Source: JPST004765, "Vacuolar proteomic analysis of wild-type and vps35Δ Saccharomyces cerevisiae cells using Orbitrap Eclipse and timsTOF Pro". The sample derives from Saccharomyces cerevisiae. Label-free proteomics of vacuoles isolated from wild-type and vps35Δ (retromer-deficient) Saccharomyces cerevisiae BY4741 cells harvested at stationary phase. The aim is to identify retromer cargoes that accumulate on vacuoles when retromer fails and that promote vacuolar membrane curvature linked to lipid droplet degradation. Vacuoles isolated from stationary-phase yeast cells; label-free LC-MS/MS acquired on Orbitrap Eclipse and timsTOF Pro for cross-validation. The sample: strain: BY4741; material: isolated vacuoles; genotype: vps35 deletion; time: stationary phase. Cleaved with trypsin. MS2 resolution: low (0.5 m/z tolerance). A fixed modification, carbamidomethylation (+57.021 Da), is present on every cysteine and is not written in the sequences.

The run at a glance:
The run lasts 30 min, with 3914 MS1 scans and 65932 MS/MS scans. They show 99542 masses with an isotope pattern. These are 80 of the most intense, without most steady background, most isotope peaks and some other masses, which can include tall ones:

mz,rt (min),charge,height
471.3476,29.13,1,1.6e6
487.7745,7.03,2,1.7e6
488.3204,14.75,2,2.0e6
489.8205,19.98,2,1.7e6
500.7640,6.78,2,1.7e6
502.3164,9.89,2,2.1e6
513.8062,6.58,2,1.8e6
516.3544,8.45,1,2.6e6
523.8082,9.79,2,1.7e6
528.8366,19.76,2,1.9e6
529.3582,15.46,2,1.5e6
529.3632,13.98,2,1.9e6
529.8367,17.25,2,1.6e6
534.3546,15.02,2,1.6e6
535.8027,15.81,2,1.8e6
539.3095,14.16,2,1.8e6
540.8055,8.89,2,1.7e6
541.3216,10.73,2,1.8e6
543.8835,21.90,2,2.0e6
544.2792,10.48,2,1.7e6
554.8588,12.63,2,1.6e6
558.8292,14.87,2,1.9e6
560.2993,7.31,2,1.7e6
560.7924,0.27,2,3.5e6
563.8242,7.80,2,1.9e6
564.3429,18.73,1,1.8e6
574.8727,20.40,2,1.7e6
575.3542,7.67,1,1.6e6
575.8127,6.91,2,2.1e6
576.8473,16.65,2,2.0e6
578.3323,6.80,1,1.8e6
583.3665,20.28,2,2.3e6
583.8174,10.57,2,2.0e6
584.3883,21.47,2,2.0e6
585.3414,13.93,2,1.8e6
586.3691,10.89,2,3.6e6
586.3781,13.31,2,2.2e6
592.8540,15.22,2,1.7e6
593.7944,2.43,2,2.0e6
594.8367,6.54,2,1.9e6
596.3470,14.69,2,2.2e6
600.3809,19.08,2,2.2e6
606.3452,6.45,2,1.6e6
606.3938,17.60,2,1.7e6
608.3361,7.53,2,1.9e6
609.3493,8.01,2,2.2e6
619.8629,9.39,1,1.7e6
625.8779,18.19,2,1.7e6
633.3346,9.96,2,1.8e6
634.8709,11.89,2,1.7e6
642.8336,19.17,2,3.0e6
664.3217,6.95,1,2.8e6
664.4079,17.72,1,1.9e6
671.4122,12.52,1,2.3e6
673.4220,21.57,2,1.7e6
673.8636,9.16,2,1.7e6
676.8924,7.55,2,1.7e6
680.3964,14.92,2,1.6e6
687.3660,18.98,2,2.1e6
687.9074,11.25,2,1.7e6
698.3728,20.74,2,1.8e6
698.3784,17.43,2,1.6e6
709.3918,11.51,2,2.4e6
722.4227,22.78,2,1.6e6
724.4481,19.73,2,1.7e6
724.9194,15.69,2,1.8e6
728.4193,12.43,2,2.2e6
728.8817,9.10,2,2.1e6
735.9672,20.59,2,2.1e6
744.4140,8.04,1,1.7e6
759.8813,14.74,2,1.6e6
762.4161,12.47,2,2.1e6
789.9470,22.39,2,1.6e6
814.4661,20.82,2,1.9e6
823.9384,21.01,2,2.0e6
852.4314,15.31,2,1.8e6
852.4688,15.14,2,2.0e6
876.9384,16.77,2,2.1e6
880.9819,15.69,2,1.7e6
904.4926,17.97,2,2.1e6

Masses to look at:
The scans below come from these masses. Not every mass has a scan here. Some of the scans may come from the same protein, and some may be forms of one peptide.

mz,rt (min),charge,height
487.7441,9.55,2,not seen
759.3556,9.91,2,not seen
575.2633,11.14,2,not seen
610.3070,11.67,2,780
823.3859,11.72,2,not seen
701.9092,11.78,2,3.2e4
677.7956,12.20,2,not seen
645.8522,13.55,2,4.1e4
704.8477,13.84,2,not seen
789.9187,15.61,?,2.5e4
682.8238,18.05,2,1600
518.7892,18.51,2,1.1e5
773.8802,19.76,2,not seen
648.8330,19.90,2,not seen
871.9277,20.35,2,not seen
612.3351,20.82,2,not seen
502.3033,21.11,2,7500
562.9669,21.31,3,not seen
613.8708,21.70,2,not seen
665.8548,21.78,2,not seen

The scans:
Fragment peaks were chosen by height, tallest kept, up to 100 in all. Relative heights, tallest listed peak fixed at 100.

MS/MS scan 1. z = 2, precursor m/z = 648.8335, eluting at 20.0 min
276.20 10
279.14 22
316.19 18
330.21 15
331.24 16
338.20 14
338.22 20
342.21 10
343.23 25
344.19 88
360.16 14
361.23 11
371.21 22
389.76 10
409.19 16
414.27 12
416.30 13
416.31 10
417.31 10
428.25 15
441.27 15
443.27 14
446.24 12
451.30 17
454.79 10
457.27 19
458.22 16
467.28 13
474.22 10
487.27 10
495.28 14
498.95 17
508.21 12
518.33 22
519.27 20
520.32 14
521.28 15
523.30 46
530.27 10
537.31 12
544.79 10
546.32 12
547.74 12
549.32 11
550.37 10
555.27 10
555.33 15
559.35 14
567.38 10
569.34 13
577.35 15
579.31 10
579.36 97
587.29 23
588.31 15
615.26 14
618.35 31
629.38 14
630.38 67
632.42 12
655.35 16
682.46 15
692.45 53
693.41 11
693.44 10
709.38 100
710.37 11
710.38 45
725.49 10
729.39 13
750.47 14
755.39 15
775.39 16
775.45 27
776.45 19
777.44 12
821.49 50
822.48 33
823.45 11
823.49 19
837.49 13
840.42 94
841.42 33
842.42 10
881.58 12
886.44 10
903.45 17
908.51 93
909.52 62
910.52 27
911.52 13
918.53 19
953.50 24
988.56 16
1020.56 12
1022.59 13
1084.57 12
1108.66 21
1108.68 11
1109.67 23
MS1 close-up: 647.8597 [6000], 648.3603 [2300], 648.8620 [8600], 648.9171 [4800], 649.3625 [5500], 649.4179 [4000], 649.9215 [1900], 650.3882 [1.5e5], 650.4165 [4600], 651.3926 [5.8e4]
Peak assignments: y5+ 579.36; y8+ 908.51; y8+ iso1 909.52; y6+ 692.45; y7+ 821.49; y7+ iso1 822.48; b6-H2O+ 587.29; b4-H2O+ 371.21; y10+ 1108.66; y4+ 416.30; y6+ iso1 693.41; b3+ 276.20
Suggested sequence: GMSLSEIYAGIR
Probability: 90%
Source protein: Pre-rRNA-processing protein FHL1 (FHL1, P39521)

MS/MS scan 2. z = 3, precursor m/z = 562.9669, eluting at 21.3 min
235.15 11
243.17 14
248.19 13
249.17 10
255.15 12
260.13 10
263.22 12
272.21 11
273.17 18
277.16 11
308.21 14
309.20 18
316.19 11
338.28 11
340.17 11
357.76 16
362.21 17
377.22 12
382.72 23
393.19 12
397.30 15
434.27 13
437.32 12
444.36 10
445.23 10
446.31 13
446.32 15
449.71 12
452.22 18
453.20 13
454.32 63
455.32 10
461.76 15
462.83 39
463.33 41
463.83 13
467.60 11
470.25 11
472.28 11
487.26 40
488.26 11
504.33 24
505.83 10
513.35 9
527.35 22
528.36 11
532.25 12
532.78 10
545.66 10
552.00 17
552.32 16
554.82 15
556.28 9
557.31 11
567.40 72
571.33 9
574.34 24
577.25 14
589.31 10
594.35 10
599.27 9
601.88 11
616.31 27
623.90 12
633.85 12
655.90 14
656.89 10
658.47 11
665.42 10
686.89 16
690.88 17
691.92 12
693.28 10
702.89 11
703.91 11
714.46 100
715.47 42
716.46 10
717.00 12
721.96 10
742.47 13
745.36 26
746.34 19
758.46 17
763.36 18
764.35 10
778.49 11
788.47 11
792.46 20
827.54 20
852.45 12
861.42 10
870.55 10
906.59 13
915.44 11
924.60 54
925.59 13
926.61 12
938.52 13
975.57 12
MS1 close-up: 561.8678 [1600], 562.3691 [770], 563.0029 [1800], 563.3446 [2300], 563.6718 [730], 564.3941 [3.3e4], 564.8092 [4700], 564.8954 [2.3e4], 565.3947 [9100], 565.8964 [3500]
Peak assignments: y6+ 714.46; y5+ 567.40; y4+ 454.32; y8+ 924.60; y6+ iso1 715.47; b5+ or b9++ 487.26; y8++ 462.83; b6-H2O+ 616.31; y9++ 527.35; y7+ 827.54; b3+ 273.17; b7+ 763.36; y13++ 758.46; y3+ 397.30; y2-NH3+ 243.17; y8+ iso1 925.59; b3-H2O+ 255.15; y4-NH3+ 437.32; y11++ 658.47; b5-NH3+ 470.25; y2+ 260.13; y4+ iso1 455.32; b7+ iso1 764.35
Suggested sequence: NGTVDFEPIFIGHLK
Probability: 99%
Source protein: pH-response regulator protein palA/RIM20 (RIM20, Q12033)

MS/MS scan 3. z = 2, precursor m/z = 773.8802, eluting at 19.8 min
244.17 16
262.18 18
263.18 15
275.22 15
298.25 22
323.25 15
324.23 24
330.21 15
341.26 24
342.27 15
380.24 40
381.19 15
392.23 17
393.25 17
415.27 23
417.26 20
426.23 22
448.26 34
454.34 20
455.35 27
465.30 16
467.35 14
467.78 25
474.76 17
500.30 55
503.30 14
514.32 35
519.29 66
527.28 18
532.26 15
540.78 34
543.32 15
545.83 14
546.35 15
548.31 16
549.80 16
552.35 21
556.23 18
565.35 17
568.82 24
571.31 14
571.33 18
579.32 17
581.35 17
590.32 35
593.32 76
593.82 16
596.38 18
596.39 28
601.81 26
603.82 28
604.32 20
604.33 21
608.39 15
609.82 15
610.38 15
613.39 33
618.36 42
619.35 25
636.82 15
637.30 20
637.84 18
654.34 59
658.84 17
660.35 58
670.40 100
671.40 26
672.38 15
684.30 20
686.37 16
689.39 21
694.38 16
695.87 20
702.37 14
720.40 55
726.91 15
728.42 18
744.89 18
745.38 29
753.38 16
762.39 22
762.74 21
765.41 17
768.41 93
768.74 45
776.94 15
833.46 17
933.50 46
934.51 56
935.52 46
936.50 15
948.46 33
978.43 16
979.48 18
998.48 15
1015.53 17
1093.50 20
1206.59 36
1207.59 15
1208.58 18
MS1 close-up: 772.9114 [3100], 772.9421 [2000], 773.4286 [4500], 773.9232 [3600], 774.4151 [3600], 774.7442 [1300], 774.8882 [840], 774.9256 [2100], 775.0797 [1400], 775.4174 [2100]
Peak assignments: y4+ 519.29; y11++ 660.35; y5+ 618.36; y10+ 1206.59; y3+ 448.26; b3-NH3+ 324.23; b3+ 341.26; b5-NH3+ 552.35; y6+ 689.39; b4+ 454.34; y9+ 1093.50; y2+ 262.18; y2-H2O+ 244.17; y8+ 978.43; b3-H2O+ 323.25; y10+ iso1 1207.59
Suggested sequence: NLILDCEAVAWDK
Probability: 99%
Source protein: DNA ligase 1 (CDC9, P04819)

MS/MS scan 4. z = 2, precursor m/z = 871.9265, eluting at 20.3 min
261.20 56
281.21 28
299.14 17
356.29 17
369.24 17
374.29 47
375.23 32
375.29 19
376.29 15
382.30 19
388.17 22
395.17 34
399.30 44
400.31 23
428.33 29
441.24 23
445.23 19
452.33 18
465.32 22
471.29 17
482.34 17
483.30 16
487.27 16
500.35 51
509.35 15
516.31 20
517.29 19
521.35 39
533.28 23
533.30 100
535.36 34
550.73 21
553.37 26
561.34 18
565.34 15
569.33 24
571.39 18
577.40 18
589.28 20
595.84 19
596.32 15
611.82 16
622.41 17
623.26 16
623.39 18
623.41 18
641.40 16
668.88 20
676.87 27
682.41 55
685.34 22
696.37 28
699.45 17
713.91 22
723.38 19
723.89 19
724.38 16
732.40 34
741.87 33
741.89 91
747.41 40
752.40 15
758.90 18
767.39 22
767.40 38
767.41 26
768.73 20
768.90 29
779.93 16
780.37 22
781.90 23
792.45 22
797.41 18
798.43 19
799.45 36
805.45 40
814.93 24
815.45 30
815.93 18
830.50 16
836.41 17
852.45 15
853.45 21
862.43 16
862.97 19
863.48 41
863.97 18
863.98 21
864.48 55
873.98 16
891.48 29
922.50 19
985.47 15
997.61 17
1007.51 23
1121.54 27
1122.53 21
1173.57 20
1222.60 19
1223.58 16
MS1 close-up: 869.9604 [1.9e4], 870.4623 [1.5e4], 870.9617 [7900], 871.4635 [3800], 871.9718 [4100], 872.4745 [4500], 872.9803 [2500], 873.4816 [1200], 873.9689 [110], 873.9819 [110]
Peak assignments: y4+ 533.30; y13++ 741.89; b2+ 261.20; b3+ 374.29; y6+ 747.41; b4+ 521.35; y14++ 815.45; y8+ 891.48; y10+ 1121.54; y3-NH3+ 388.17; y12++ 685.34; y10+ iso1 1122.53; y4-NH3+ 516.31; precursor-H2O++ 862.97; y11+ 1222.60; y10++ 561.34; b5+ 622.41; b3-H2O+ 356.29; y11++ 611.82; y11+ iso1 1223.58; b7+ 852.45
Suggested sequence: IFLFTDDSGTIKQEE
Probability: 99%
Source protein: DNA damage-binding protein CMR1 (CMR1, Q12510)

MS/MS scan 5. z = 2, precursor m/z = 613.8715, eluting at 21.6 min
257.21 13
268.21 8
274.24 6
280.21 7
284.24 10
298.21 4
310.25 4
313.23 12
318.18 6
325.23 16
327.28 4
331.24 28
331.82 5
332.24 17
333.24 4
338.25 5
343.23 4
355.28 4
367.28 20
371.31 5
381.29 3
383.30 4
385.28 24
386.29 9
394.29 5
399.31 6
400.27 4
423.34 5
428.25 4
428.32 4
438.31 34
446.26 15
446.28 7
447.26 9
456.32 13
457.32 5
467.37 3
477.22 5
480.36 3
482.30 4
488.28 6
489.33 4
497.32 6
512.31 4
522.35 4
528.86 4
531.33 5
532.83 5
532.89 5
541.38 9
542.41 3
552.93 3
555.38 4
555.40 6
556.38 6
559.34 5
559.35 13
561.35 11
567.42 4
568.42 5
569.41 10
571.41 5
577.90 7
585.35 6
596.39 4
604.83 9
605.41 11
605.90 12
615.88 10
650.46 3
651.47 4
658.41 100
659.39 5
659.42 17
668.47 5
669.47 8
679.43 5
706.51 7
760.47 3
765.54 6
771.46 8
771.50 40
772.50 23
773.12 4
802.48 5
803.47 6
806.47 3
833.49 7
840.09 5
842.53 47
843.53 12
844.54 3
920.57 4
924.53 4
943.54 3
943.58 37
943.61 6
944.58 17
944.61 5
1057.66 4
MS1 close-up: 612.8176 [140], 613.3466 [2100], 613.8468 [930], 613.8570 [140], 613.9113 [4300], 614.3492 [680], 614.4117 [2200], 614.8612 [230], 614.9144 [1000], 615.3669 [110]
Peak assignments: y6+ 658.41; y8+ 842.53; y7+ 771.50; y9+ 943.58; b5-H2O+ 438.31; y3+ 331.24; b4+ 385.28; y7+ iso1 772.50; b4-H2O+ 367.28; y4+ 446.26; b5+ 456.32; y5+ 559.35; y8+ iso1 843.53; y3-H2O+ 313.23; b3+ 284.24; b6+ 569.41; precursor-H2O++ 604.83; y5-H2O+ or a6+ 541.38; b7+ 668.47; b5+ iso1 457.32; y6+ iso1 659.39; b7-H2O+ 650.46
Suggested sequence: GLLTAIVIDPSK
Probability: 99%
Source protein: Ornithine aminotransferase (CAR2, P07991)

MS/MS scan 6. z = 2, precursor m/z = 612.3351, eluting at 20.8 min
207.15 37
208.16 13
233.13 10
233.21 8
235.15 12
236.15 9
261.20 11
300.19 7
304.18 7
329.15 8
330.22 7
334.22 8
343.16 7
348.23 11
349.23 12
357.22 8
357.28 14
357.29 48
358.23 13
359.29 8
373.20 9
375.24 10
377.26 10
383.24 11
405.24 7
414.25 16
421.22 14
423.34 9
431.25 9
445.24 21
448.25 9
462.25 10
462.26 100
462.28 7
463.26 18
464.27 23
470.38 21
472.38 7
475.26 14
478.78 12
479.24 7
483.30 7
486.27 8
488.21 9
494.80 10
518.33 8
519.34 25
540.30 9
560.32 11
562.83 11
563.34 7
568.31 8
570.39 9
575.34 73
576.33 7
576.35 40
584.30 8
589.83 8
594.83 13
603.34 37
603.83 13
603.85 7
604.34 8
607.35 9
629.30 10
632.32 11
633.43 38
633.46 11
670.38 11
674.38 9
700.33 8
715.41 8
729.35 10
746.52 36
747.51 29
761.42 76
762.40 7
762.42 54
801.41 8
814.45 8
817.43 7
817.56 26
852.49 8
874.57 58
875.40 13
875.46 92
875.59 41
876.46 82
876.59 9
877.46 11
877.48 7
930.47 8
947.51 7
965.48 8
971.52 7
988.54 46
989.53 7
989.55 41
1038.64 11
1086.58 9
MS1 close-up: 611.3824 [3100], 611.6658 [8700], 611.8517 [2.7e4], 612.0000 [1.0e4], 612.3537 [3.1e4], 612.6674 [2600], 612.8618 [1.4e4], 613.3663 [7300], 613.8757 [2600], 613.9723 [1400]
Peak assignments: y8+ 874.57; y3+ 357.29; y5+ 633.43; precursor-H2O++ 603.34; y6+ 746.52; y7+ 817.56; y9++ 519.34; y4+ 470.38; y8+ iso1 875.40; y3+ iso1 358.23; b9-NH3+ 947.51; a6+ 563.34
Suggested sequence: DAYGAIYLPLK
Probability: 90%
Source protein: SET domain-containing protein 3 (SET3, P36124)

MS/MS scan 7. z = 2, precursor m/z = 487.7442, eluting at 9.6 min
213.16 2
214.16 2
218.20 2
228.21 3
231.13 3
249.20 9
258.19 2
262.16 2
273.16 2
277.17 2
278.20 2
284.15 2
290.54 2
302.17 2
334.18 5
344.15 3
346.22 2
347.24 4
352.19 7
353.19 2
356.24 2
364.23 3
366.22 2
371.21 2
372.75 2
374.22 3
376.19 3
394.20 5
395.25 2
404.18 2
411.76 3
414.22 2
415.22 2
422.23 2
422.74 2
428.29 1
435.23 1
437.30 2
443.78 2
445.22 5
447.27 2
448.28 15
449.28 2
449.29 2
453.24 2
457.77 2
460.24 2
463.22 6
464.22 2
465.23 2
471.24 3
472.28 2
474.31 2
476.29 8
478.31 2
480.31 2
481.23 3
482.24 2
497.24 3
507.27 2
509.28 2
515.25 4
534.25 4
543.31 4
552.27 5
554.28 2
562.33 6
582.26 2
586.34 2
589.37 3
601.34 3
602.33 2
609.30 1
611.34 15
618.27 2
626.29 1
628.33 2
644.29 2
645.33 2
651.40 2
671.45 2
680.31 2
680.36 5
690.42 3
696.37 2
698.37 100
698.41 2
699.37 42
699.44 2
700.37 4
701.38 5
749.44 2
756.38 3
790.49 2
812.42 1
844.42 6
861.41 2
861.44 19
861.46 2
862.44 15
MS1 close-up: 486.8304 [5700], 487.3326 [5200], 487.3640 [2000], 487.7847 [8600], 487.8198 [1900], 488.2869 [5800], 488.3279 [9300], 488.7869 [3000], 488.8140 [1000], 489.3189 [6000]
Peak assignments: y6+ 698.37; y7+ 861.44; y5+ 611.34; y4+ 448.28; a2+ 249.20; y7-NH3+ 844.42; y6-H2O+ 680.36; y3+ 347.24; b3+ 364.23; b3-H2O+ 346.22; y4+ iso1 449.28
Suggested sequence: LYSYTEAK
Probability: 99%
Source protein: Diphosphoinositol polyphosphate phosphohydrolase DDP1 (DDP1, Q99321)

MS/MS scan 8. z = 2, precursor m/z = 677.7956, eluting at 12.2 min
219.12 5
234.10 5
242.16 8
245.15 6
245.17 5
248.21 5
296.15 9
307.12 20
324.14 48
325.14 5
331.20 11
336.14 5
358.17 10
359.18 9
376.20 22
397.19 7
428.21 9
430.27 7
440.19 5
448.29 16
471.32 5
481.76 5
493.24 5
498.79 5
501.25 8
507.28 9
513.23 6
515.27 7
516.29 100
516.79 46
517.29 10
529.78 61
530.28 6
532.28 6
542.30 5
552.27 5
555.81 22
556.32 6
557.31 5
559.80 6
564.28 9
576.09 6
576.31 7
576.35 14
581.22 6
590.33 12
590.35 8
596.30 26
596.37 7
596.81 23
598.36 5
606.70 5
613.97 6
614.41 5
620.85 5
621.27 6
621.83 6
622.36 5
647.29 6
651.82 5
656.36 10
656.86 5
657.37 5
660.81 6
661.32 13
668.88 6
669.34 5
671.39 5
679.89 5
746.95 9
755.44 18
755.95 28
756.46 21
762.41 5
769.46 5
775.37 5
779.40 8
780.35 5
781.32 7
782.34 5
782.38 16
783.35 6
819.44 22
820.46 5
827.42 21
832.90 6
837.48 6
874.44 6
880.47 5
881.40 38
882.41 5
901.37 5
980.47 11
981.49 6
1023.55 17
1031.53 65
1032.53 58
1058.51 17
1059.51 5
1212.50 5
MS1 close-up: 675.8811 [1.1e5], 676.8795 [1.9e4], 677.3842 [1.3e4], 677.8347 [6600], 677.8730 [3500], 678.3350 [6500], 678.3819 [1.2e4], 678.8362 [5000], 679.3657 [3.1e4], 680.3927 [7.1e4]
Peak assignments: y9++ 516.29; y9+ 1031.53; b2+ 324.14; y10++ 596.30; y7+ 819.44; b2-NH3+ 307.12; y4+ 448.29; y5+ 576.35; y9-H2O++ 507.28; a2+ 296.15; b6+ 779.40; y4-H2O+ 430.27; y6+ 762.41; y7+ iso1 820.46
Suggested sequence: YCPDGWQSSVR
Probability: 99%
Source protein: Pre-rRNA-processing protein FHL1 (FHL1, P39521)

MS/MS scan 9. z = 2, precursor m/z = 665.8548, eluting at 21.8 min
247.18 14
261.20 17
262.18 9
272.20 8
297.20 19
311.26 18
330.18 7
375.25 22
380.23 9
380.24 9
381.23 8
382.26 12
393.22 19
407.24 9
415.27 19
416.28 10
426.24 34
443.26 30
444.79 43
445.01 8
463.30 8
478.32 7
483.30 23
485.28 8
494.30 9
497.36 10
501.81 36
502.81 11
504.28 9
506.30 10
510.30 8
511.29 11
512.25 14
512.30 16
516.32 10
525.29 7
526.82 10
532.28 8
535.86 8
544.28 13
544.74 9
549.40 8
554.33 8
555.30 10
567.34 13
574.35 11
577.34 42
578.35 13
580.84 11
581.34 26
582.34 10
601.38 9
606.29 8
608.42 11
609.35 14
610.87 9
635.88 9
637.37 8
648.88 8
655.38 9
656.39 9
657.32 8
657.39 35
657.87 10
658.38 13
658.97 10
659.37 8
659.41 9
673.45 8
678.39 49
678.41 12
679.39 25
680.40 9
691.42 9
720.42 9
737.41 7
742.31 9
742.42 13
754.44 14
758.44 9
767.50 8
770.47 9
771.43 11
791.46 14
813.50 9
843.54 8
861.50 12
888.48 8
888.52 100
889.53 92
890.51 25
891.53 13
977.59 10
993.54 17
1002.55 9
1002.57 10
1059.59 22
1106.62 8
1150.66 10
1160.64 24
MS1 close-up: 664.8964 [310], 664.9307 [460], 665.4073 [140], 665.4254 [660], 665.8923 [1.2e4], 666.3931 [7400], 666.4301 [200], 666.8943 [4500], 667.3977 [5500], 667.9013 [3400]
Peak assignments: y8+ 888.52; y6+ 678.39; y8++ 444.79; y5+ 577.34; y9++ 501.81; b5-NH3+ 426.24; b5+ 443.26; y11+ 1160.64; y10+ 1059.59; y3-H2O+ 375.25; y3+ 393.22; a5+ 415.27; b4-H2O+ 311.26; y7+ 791.46; b8+ 754.44; y5+ iso1 578.35; y11++ 580.84; y9+ 1002.57; y4+ 506.30; y2+ 262.18; y12++ 637.37; b3+ 272.20; b8-NH3+ 737.41
Suggested sequence: GITGNPLTALMDK
Probability: 99%
Source protein: Pre-rRNA-processing protein FHL1 (FHL1, P39521)

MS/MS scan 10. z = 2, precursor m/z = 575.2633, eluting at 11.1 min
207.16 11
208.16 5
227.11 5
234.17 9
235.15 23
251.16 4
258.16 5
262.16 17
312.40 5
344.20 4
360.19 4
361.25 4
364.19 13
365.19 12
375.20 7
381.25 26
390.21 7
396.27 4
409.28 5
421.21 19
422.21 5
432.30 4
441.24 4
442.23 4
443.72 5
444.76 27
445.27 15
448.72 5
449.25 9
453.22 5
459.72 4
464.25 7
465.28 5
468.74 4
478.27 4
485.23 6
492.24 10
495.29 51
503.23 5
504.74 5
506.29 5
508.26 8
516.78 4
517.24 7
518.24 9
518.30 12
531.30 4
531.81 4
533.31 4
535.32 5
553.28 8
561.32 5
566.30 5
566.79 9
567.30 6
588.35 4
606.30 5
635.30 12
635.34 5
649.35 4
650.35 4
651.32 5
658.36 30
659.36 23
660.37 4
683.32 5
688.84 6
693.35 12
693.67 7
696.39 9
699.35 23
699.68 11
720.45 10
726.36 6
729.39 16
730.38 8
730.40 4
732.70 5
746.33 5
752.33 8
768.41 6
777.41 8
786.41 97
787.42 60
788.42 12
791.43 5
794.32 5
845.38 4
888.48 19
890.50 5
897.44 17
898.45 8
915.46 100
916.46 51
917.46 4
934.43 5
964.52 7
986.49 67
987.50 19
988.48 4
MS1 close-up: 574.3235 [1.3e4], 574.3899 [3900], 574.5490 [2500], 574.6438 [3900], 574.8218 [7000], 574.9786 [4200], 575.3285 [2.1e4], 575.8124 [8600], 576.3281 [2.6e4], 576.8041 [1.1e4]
Peak assignments: y8+ 915.46; y7+ 786.41; y9+ 986.49; y7+ iso1 787.42; y4+ 495.29; y5+ 658.36; y3+ 381.25; b2+ 235.15; b4+ 421.21; y9+ iso1 987.50; y8-H2O+ 897.44; y6+ 729.39; b3+ 364.19; a2+ 207.16; b5+ 492.24; y8-H2O++ 449.25; y2+ 234.17; y6+ iso1 730.38; b7-NH3+ 752.33; y7-H2O+ 768.41; b4+ iso1 422.21; y4-NH3+ 478.27
Suggested sequence: YAEGAYNFSK
Probability: 99%
Source protein: Serine/threonine-protein kinase AKL1 (AKL1, P38080)

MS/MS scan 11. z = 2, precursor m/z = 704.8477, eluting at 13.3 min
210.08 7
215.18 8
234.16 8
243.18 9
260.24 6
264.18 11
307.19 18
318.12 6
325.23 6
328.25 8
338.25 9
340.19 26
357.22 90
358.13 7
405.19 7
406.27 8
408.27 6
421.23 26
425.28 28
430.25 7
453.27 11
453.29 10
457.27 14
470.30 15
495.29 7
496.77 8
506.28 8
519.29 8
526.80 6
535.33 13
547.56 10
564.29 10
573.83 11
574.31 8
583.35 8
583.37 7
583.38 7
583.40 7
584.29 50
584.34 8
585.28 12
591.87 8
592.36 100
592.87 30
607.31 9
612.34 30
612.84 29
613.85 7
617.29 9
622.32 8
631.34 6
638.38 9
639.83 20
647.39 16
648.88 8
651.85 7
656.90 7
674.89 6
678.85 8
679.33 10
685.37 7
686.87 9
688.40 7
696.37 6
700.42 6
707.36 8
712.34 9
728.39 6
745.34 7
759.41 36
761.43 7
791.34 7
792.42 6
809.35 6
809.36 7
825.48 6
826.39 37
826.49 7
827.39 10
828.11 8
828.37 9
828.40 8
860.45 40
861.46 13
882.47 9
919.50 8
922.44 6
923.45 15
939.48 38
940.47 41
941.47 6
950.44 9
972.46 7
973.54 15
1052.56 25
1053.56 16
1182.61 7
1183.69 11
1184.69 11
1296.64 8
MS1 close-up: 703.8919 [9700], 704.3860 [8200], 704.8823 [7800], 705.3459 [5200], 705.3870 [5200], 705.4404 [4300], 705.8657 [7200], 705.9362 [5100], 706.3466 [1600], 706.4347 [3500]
Peak assignments: b3+ 357.22; y4+ 584.29; y7+ 939.48; y6+ 826.39; b3-NH3+ 340.19; y3+ 421.23; y8+ 1052.56; y2+ 307.19; y8+ iso1 1053.56; b4+ 470.30; b4-NH3+ 453.27; b6-H2O+ 679.33; y5+ 712.34; b5+ 583.35; b2-H2O+ 210.08; y6-NH3+ 809.36; b3+ iso1 358.13; y8++ 526.80; b7+ 825.48; y7-NH3+ 922.44
Suggested sequence: LNEILNQYNCK
Probability: 99%
Source protein: SET domain-containing protein 3 (SET3, P36124)

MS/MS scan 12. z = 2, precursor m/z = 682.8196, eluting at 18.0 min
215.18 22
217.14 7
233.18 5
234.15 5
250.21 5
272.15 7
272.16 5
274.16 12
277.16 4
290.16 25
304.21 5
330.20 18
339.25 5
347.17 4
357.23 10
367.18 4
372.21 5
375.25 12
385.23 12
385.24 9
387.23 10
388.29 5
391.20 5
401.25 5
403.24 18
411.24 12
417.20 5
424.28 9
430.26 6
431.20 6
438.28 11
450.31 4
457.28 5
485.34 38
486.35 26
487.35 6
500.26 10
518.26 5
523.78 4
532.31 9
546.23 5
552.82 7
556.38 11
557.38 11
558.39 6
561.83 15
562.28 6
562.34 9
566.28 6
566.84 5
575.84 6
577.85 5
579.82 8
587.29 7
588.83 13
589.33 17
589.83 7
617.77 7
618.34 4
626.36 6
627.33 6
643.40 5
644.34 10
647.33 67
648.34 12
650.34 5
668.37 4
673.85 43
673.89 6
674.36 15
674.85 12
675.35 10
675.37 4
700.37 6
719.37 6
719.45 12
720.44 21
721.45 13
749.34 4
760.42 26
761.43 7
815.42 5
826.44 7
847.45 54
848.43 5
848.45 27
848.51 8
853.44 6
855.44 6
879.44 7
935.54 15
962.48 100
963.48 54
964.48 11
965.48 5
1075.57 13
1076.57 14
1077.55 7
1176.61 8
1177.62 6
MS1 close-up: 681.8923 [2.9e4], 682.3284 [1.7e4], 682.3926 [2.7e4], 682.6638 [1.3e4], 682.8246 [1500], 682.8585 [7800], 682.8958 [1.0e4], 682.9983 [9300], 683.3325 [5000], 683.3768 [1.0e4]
Peak assignments: y8+ 962.48; y5+ 647.33; y8+ iso1 963.48; y7+ 847.45; precursor-H2O++ 673.85; y6+ 760.42; b3+ 290.16; b4+ 403.24; y9+ 1075.57; y10++ 588.83; y5+ iso1 648.34; a4+ 375.25; b4-H2O+ 385.23; b5-H2O+ 500.26; y4+ 532.31; y7++ 424.28; y10+ 1176.61; b6-H2O+ 587.29; b3-H2O+ 272.15; y6+ iso1 761.43; y10+ iso1 1177.62; b7-H2O+ 700.37; b5+ 518.26; b8-H2O+ 815.42; y7+ iso1 848.43; y2+ 304.21; y3+ 417.20
Suggested sequence: GMTIDSLDDLER
Probability: 99%
Source protein: SET domain-containing protein 3 (SET3, P36124)

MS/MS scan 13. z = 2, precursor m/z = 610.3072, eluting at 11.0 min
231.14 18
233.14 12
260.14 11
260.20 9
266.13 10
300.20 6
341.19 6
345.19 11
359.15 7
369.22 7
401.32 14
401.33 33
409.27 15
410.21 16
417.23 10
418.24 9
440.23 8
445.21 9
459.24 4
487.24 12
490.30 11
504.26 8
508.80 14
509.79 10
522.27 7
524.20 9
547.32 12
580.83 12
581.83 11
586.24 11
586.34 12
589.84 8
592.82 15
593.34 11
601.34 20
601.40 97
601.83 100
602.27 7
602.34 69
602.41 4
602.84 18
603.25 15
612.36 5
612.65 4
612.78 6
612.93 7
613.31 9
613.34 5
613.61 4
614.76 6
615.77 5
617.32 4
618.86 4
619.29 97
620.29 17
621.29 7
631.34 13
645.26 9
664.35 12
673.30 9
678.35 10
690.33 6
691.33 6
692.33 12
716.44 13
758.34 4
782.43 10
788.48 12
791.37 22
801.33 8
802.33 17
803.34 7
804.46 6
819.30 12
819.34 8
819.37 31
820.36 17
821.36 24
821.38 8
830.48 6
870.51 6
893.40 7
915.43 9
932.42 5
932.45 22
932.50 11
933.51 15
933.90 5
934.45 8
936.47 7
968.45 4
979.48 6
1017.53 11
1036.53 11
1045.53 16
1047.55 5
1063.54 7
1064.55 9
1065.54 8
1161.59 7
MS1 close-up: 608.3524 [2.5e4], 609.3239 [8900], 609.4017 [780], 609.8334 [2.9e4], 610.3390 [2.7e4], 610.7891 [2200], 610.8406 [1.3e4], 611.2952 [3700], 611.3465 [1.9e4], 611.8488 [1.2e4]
Peak assignments: b5+ 619.29; y3+ 401.33; b7+ 819.37; a7+ 791.37; b7+ iso1 820.36; b7-NH3+ 802.33; b5+ iso1 620.29; b9+ 1045.53; y6+ 716.44; b4-NH3+ 487.24; a9+ 1017.53; a2+ 260.14; y8+ 932.50; b3+ 417.23; b8-NH3+ or y8-NH3+ 915.43; b6-NH3+ 673.30; b4+ 504.26; b7-H2O+ 801.33; b7-NH3+ iso1 803.34; y9+ 1063.54; b6+ 690.33
Suggested sequence: RMESDAEILR
Probability: 99%
Source protein: SERF-like protein YDL085C-A (YDL085C-A, Q3E7B7)

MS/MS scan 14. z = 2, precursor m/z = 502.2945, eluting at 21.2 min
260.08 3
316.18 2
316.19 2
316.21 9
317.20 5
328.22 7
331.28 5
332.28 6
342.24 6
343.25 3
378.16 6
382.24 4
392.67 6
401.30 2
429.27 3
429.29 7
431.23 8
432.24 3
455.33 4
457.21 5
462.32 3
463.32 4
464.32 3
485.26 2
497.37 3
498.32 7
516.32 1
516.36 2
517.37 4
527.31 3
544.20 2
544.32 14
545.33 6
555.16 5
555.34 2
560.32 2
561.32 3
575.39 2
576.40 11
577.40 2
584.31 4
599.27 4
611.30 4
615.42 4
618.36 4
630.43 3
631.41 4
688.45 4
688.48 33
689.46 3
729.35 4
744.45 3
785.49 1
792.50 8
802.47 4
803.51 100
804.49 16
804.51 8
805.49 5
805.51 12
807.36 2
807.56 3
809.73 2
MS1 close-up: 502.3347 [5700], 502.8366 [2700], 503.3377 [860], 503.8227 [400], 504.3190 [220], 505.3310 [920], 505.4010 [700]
Peak assignments: y7+ 803.51; y6+ 688.48; y7+ iso1 804.49; b3+ 316.21; b4+ 429.29; y3+ 331.28; y6+ iso1 689.46; y4+ 462.32; b7+ 744.45; y5+ 575.39; y7-H2O+ 785.49
Suggested sequence: SIDLIMAIK
Probability: 99%
Source protein: Ferric reductase transmembrane component 6 (FRE6, Q12473)

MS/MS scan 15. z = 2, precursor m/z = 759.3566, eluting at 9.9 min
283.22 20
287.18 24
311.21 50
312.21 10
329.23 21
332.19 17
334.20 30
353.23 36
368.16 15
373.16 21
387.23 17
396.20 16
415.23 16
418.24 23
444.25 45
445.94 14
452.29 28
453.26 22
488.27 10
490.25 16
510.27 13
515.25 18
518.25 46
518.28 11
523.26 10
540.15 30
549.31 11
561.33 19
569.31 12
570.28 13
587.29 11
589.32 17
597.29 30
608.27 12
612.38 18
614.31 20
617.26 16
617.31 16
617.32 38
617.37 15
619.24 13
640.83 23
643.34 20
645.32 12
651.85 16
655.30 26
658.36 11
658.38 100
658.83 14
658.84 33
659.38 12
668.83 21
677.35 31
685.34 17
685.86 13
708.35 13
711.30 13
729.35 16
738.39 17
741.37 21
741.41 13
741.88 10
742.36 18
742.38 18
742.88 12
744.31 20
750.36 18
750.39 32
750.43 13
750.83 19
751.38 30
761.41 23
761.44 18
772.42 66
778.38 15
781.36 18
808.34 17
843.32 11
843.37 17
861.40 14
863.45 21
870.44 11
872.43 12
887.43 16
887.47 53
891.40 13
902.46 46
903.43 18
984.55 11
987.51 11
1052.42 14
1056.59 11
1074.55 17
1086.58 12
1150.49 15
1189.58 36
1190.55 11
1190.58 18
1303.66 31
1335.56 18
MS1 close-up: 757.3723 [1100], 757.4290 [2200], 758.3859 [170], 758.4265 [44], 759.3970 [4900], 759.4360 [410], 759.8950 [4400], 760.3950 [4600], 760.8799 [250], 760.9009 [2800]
Peak assignments: y6+ 658.38; y7+ 772.42; b3-H2O+ 311.21; b4+ 444.25; y11+ 1189.58; precursor-H2O++ 750.39; b3+ 329.23; b6-H2O+ 614.31; y5+ 561.33; y10+ 1074.55; b8-NH3+ 843.37; b7-NH3+ 729.35; y11+ iso1 1190.55; y9+ 987.51
Suggested sequence: NTIDSTNNPDDIAK
Probability: 99%
Source protein: SET domain-containing protein 3 (SET3, P36124)

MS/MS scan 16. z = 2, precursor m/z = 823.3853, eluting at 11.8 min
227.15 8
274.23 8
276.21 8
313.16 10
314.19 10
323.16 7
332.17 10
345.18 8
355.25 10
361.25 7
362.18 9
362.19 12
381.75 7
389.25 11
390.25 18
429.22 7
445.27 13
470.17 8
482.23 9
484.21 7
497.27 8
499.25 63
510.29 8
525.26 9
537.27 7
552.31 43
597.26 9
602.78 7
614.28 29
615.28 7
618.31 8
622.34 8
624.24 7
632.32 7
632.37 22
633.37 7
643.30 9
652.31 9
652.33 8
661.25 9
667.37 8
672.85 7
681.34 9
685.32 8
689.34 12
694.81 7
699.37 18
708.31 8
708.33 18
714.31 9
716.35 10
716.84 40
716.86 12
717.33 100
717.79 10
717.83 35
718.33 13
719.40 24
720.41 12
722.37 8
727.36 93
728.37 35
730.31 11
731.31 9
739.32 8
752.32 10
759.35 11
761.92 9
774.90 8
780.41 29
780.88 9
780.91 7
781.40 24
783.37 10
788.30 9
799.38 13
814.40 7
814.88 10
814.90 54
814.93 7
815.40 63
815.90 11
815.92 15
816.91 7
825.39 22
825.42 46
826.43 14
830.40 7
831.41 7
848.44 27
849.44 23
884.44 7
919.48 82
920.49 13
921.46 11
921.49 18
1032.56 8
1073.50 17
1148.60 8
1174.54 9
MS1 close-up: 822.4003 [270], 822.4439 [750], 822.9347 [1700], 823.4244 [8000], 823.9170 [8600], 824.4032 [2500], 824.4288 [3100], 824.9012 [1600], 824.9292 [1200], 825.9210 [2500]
Peak assignments: b7+ 727.36; y8+ 919.48; b5+ 499.25; b7+ iso1 728.37; b8-H2O+ 780.41; b6+ 614.28; y7+ 848.44; y6+ 719.40; y5+ 632.37; a7+ 699.37; y3+ 390.25; y8+ iso1 920.49; y6+ iso1 720.41; b3+ 314.19; b6-NH3+ 597.26; b5-NH3+ 482.23; y9+ 1032.56; y2+ 276.21; y7-NH3+ 831.41; y5+ iso1 633.37; y7-H2O+ 830.40; precursor-H2O++ 814.40
Suggested sequence: SPENADIAESEINTR
Probability: 99%
Source protein: Pre-rRNA-processing protein FHL1 (FHL1, P39521)

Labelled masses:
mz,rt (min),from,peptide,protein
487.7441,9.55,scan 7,LYSYTEAK,DDP1
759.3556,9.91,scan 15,NTIDSTNNPDDIAK,SET3
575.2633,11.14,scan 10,YAEGAYNFSK,AKL1
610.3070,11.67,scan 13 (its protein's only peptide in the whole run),RMESDAEILR,YDL085C-A (rests on one peptide)
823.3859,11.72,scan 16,SPENADIAESEINTR,FHL1
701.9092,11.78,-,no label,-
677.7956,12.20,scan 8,YCPDGWQSSVR,FHL1
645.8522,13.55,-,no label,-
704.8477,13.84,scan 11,LNEILNQYNCK,SET3
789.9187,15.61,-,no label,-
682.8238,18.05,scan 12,GMTIDSLDDLER,SET3
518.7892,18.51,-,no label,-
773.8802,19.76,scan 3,NLILDCEAVAWDK,CDC9
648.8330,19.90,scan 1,GMSLSEIYAGIR,FHL1
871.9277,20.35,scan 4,IFLFTDDSGTIKQEE,CMR1
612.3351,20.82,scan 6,DAYGAIYLPLK,SET3
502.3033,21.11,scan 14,SIDLIMAIK,FRE6
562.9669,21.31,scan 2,NGTVDFEPIFIGHLK,RIM20
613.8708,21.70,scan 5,GLLTAIVIDPSK,CAR2
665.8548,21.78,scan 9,GITGNPLTALMDK,FHL1

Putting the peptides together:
- Scans 1, 8, 9 and 16: 4 peptides of Pre-rRNA-processing protein FHL1 (FHL1, P39521). These scans cover residues 393-407, 482-493, 501-511 and 665-677 of its 936 residues.
- Scans 6, 11, 12 and 15: 4 peptides of SET domain-containing protein 3 (SET3, P36124). These scans cover residues 270-280, 469-480, 533-543 and 590-603 of its 751 residues.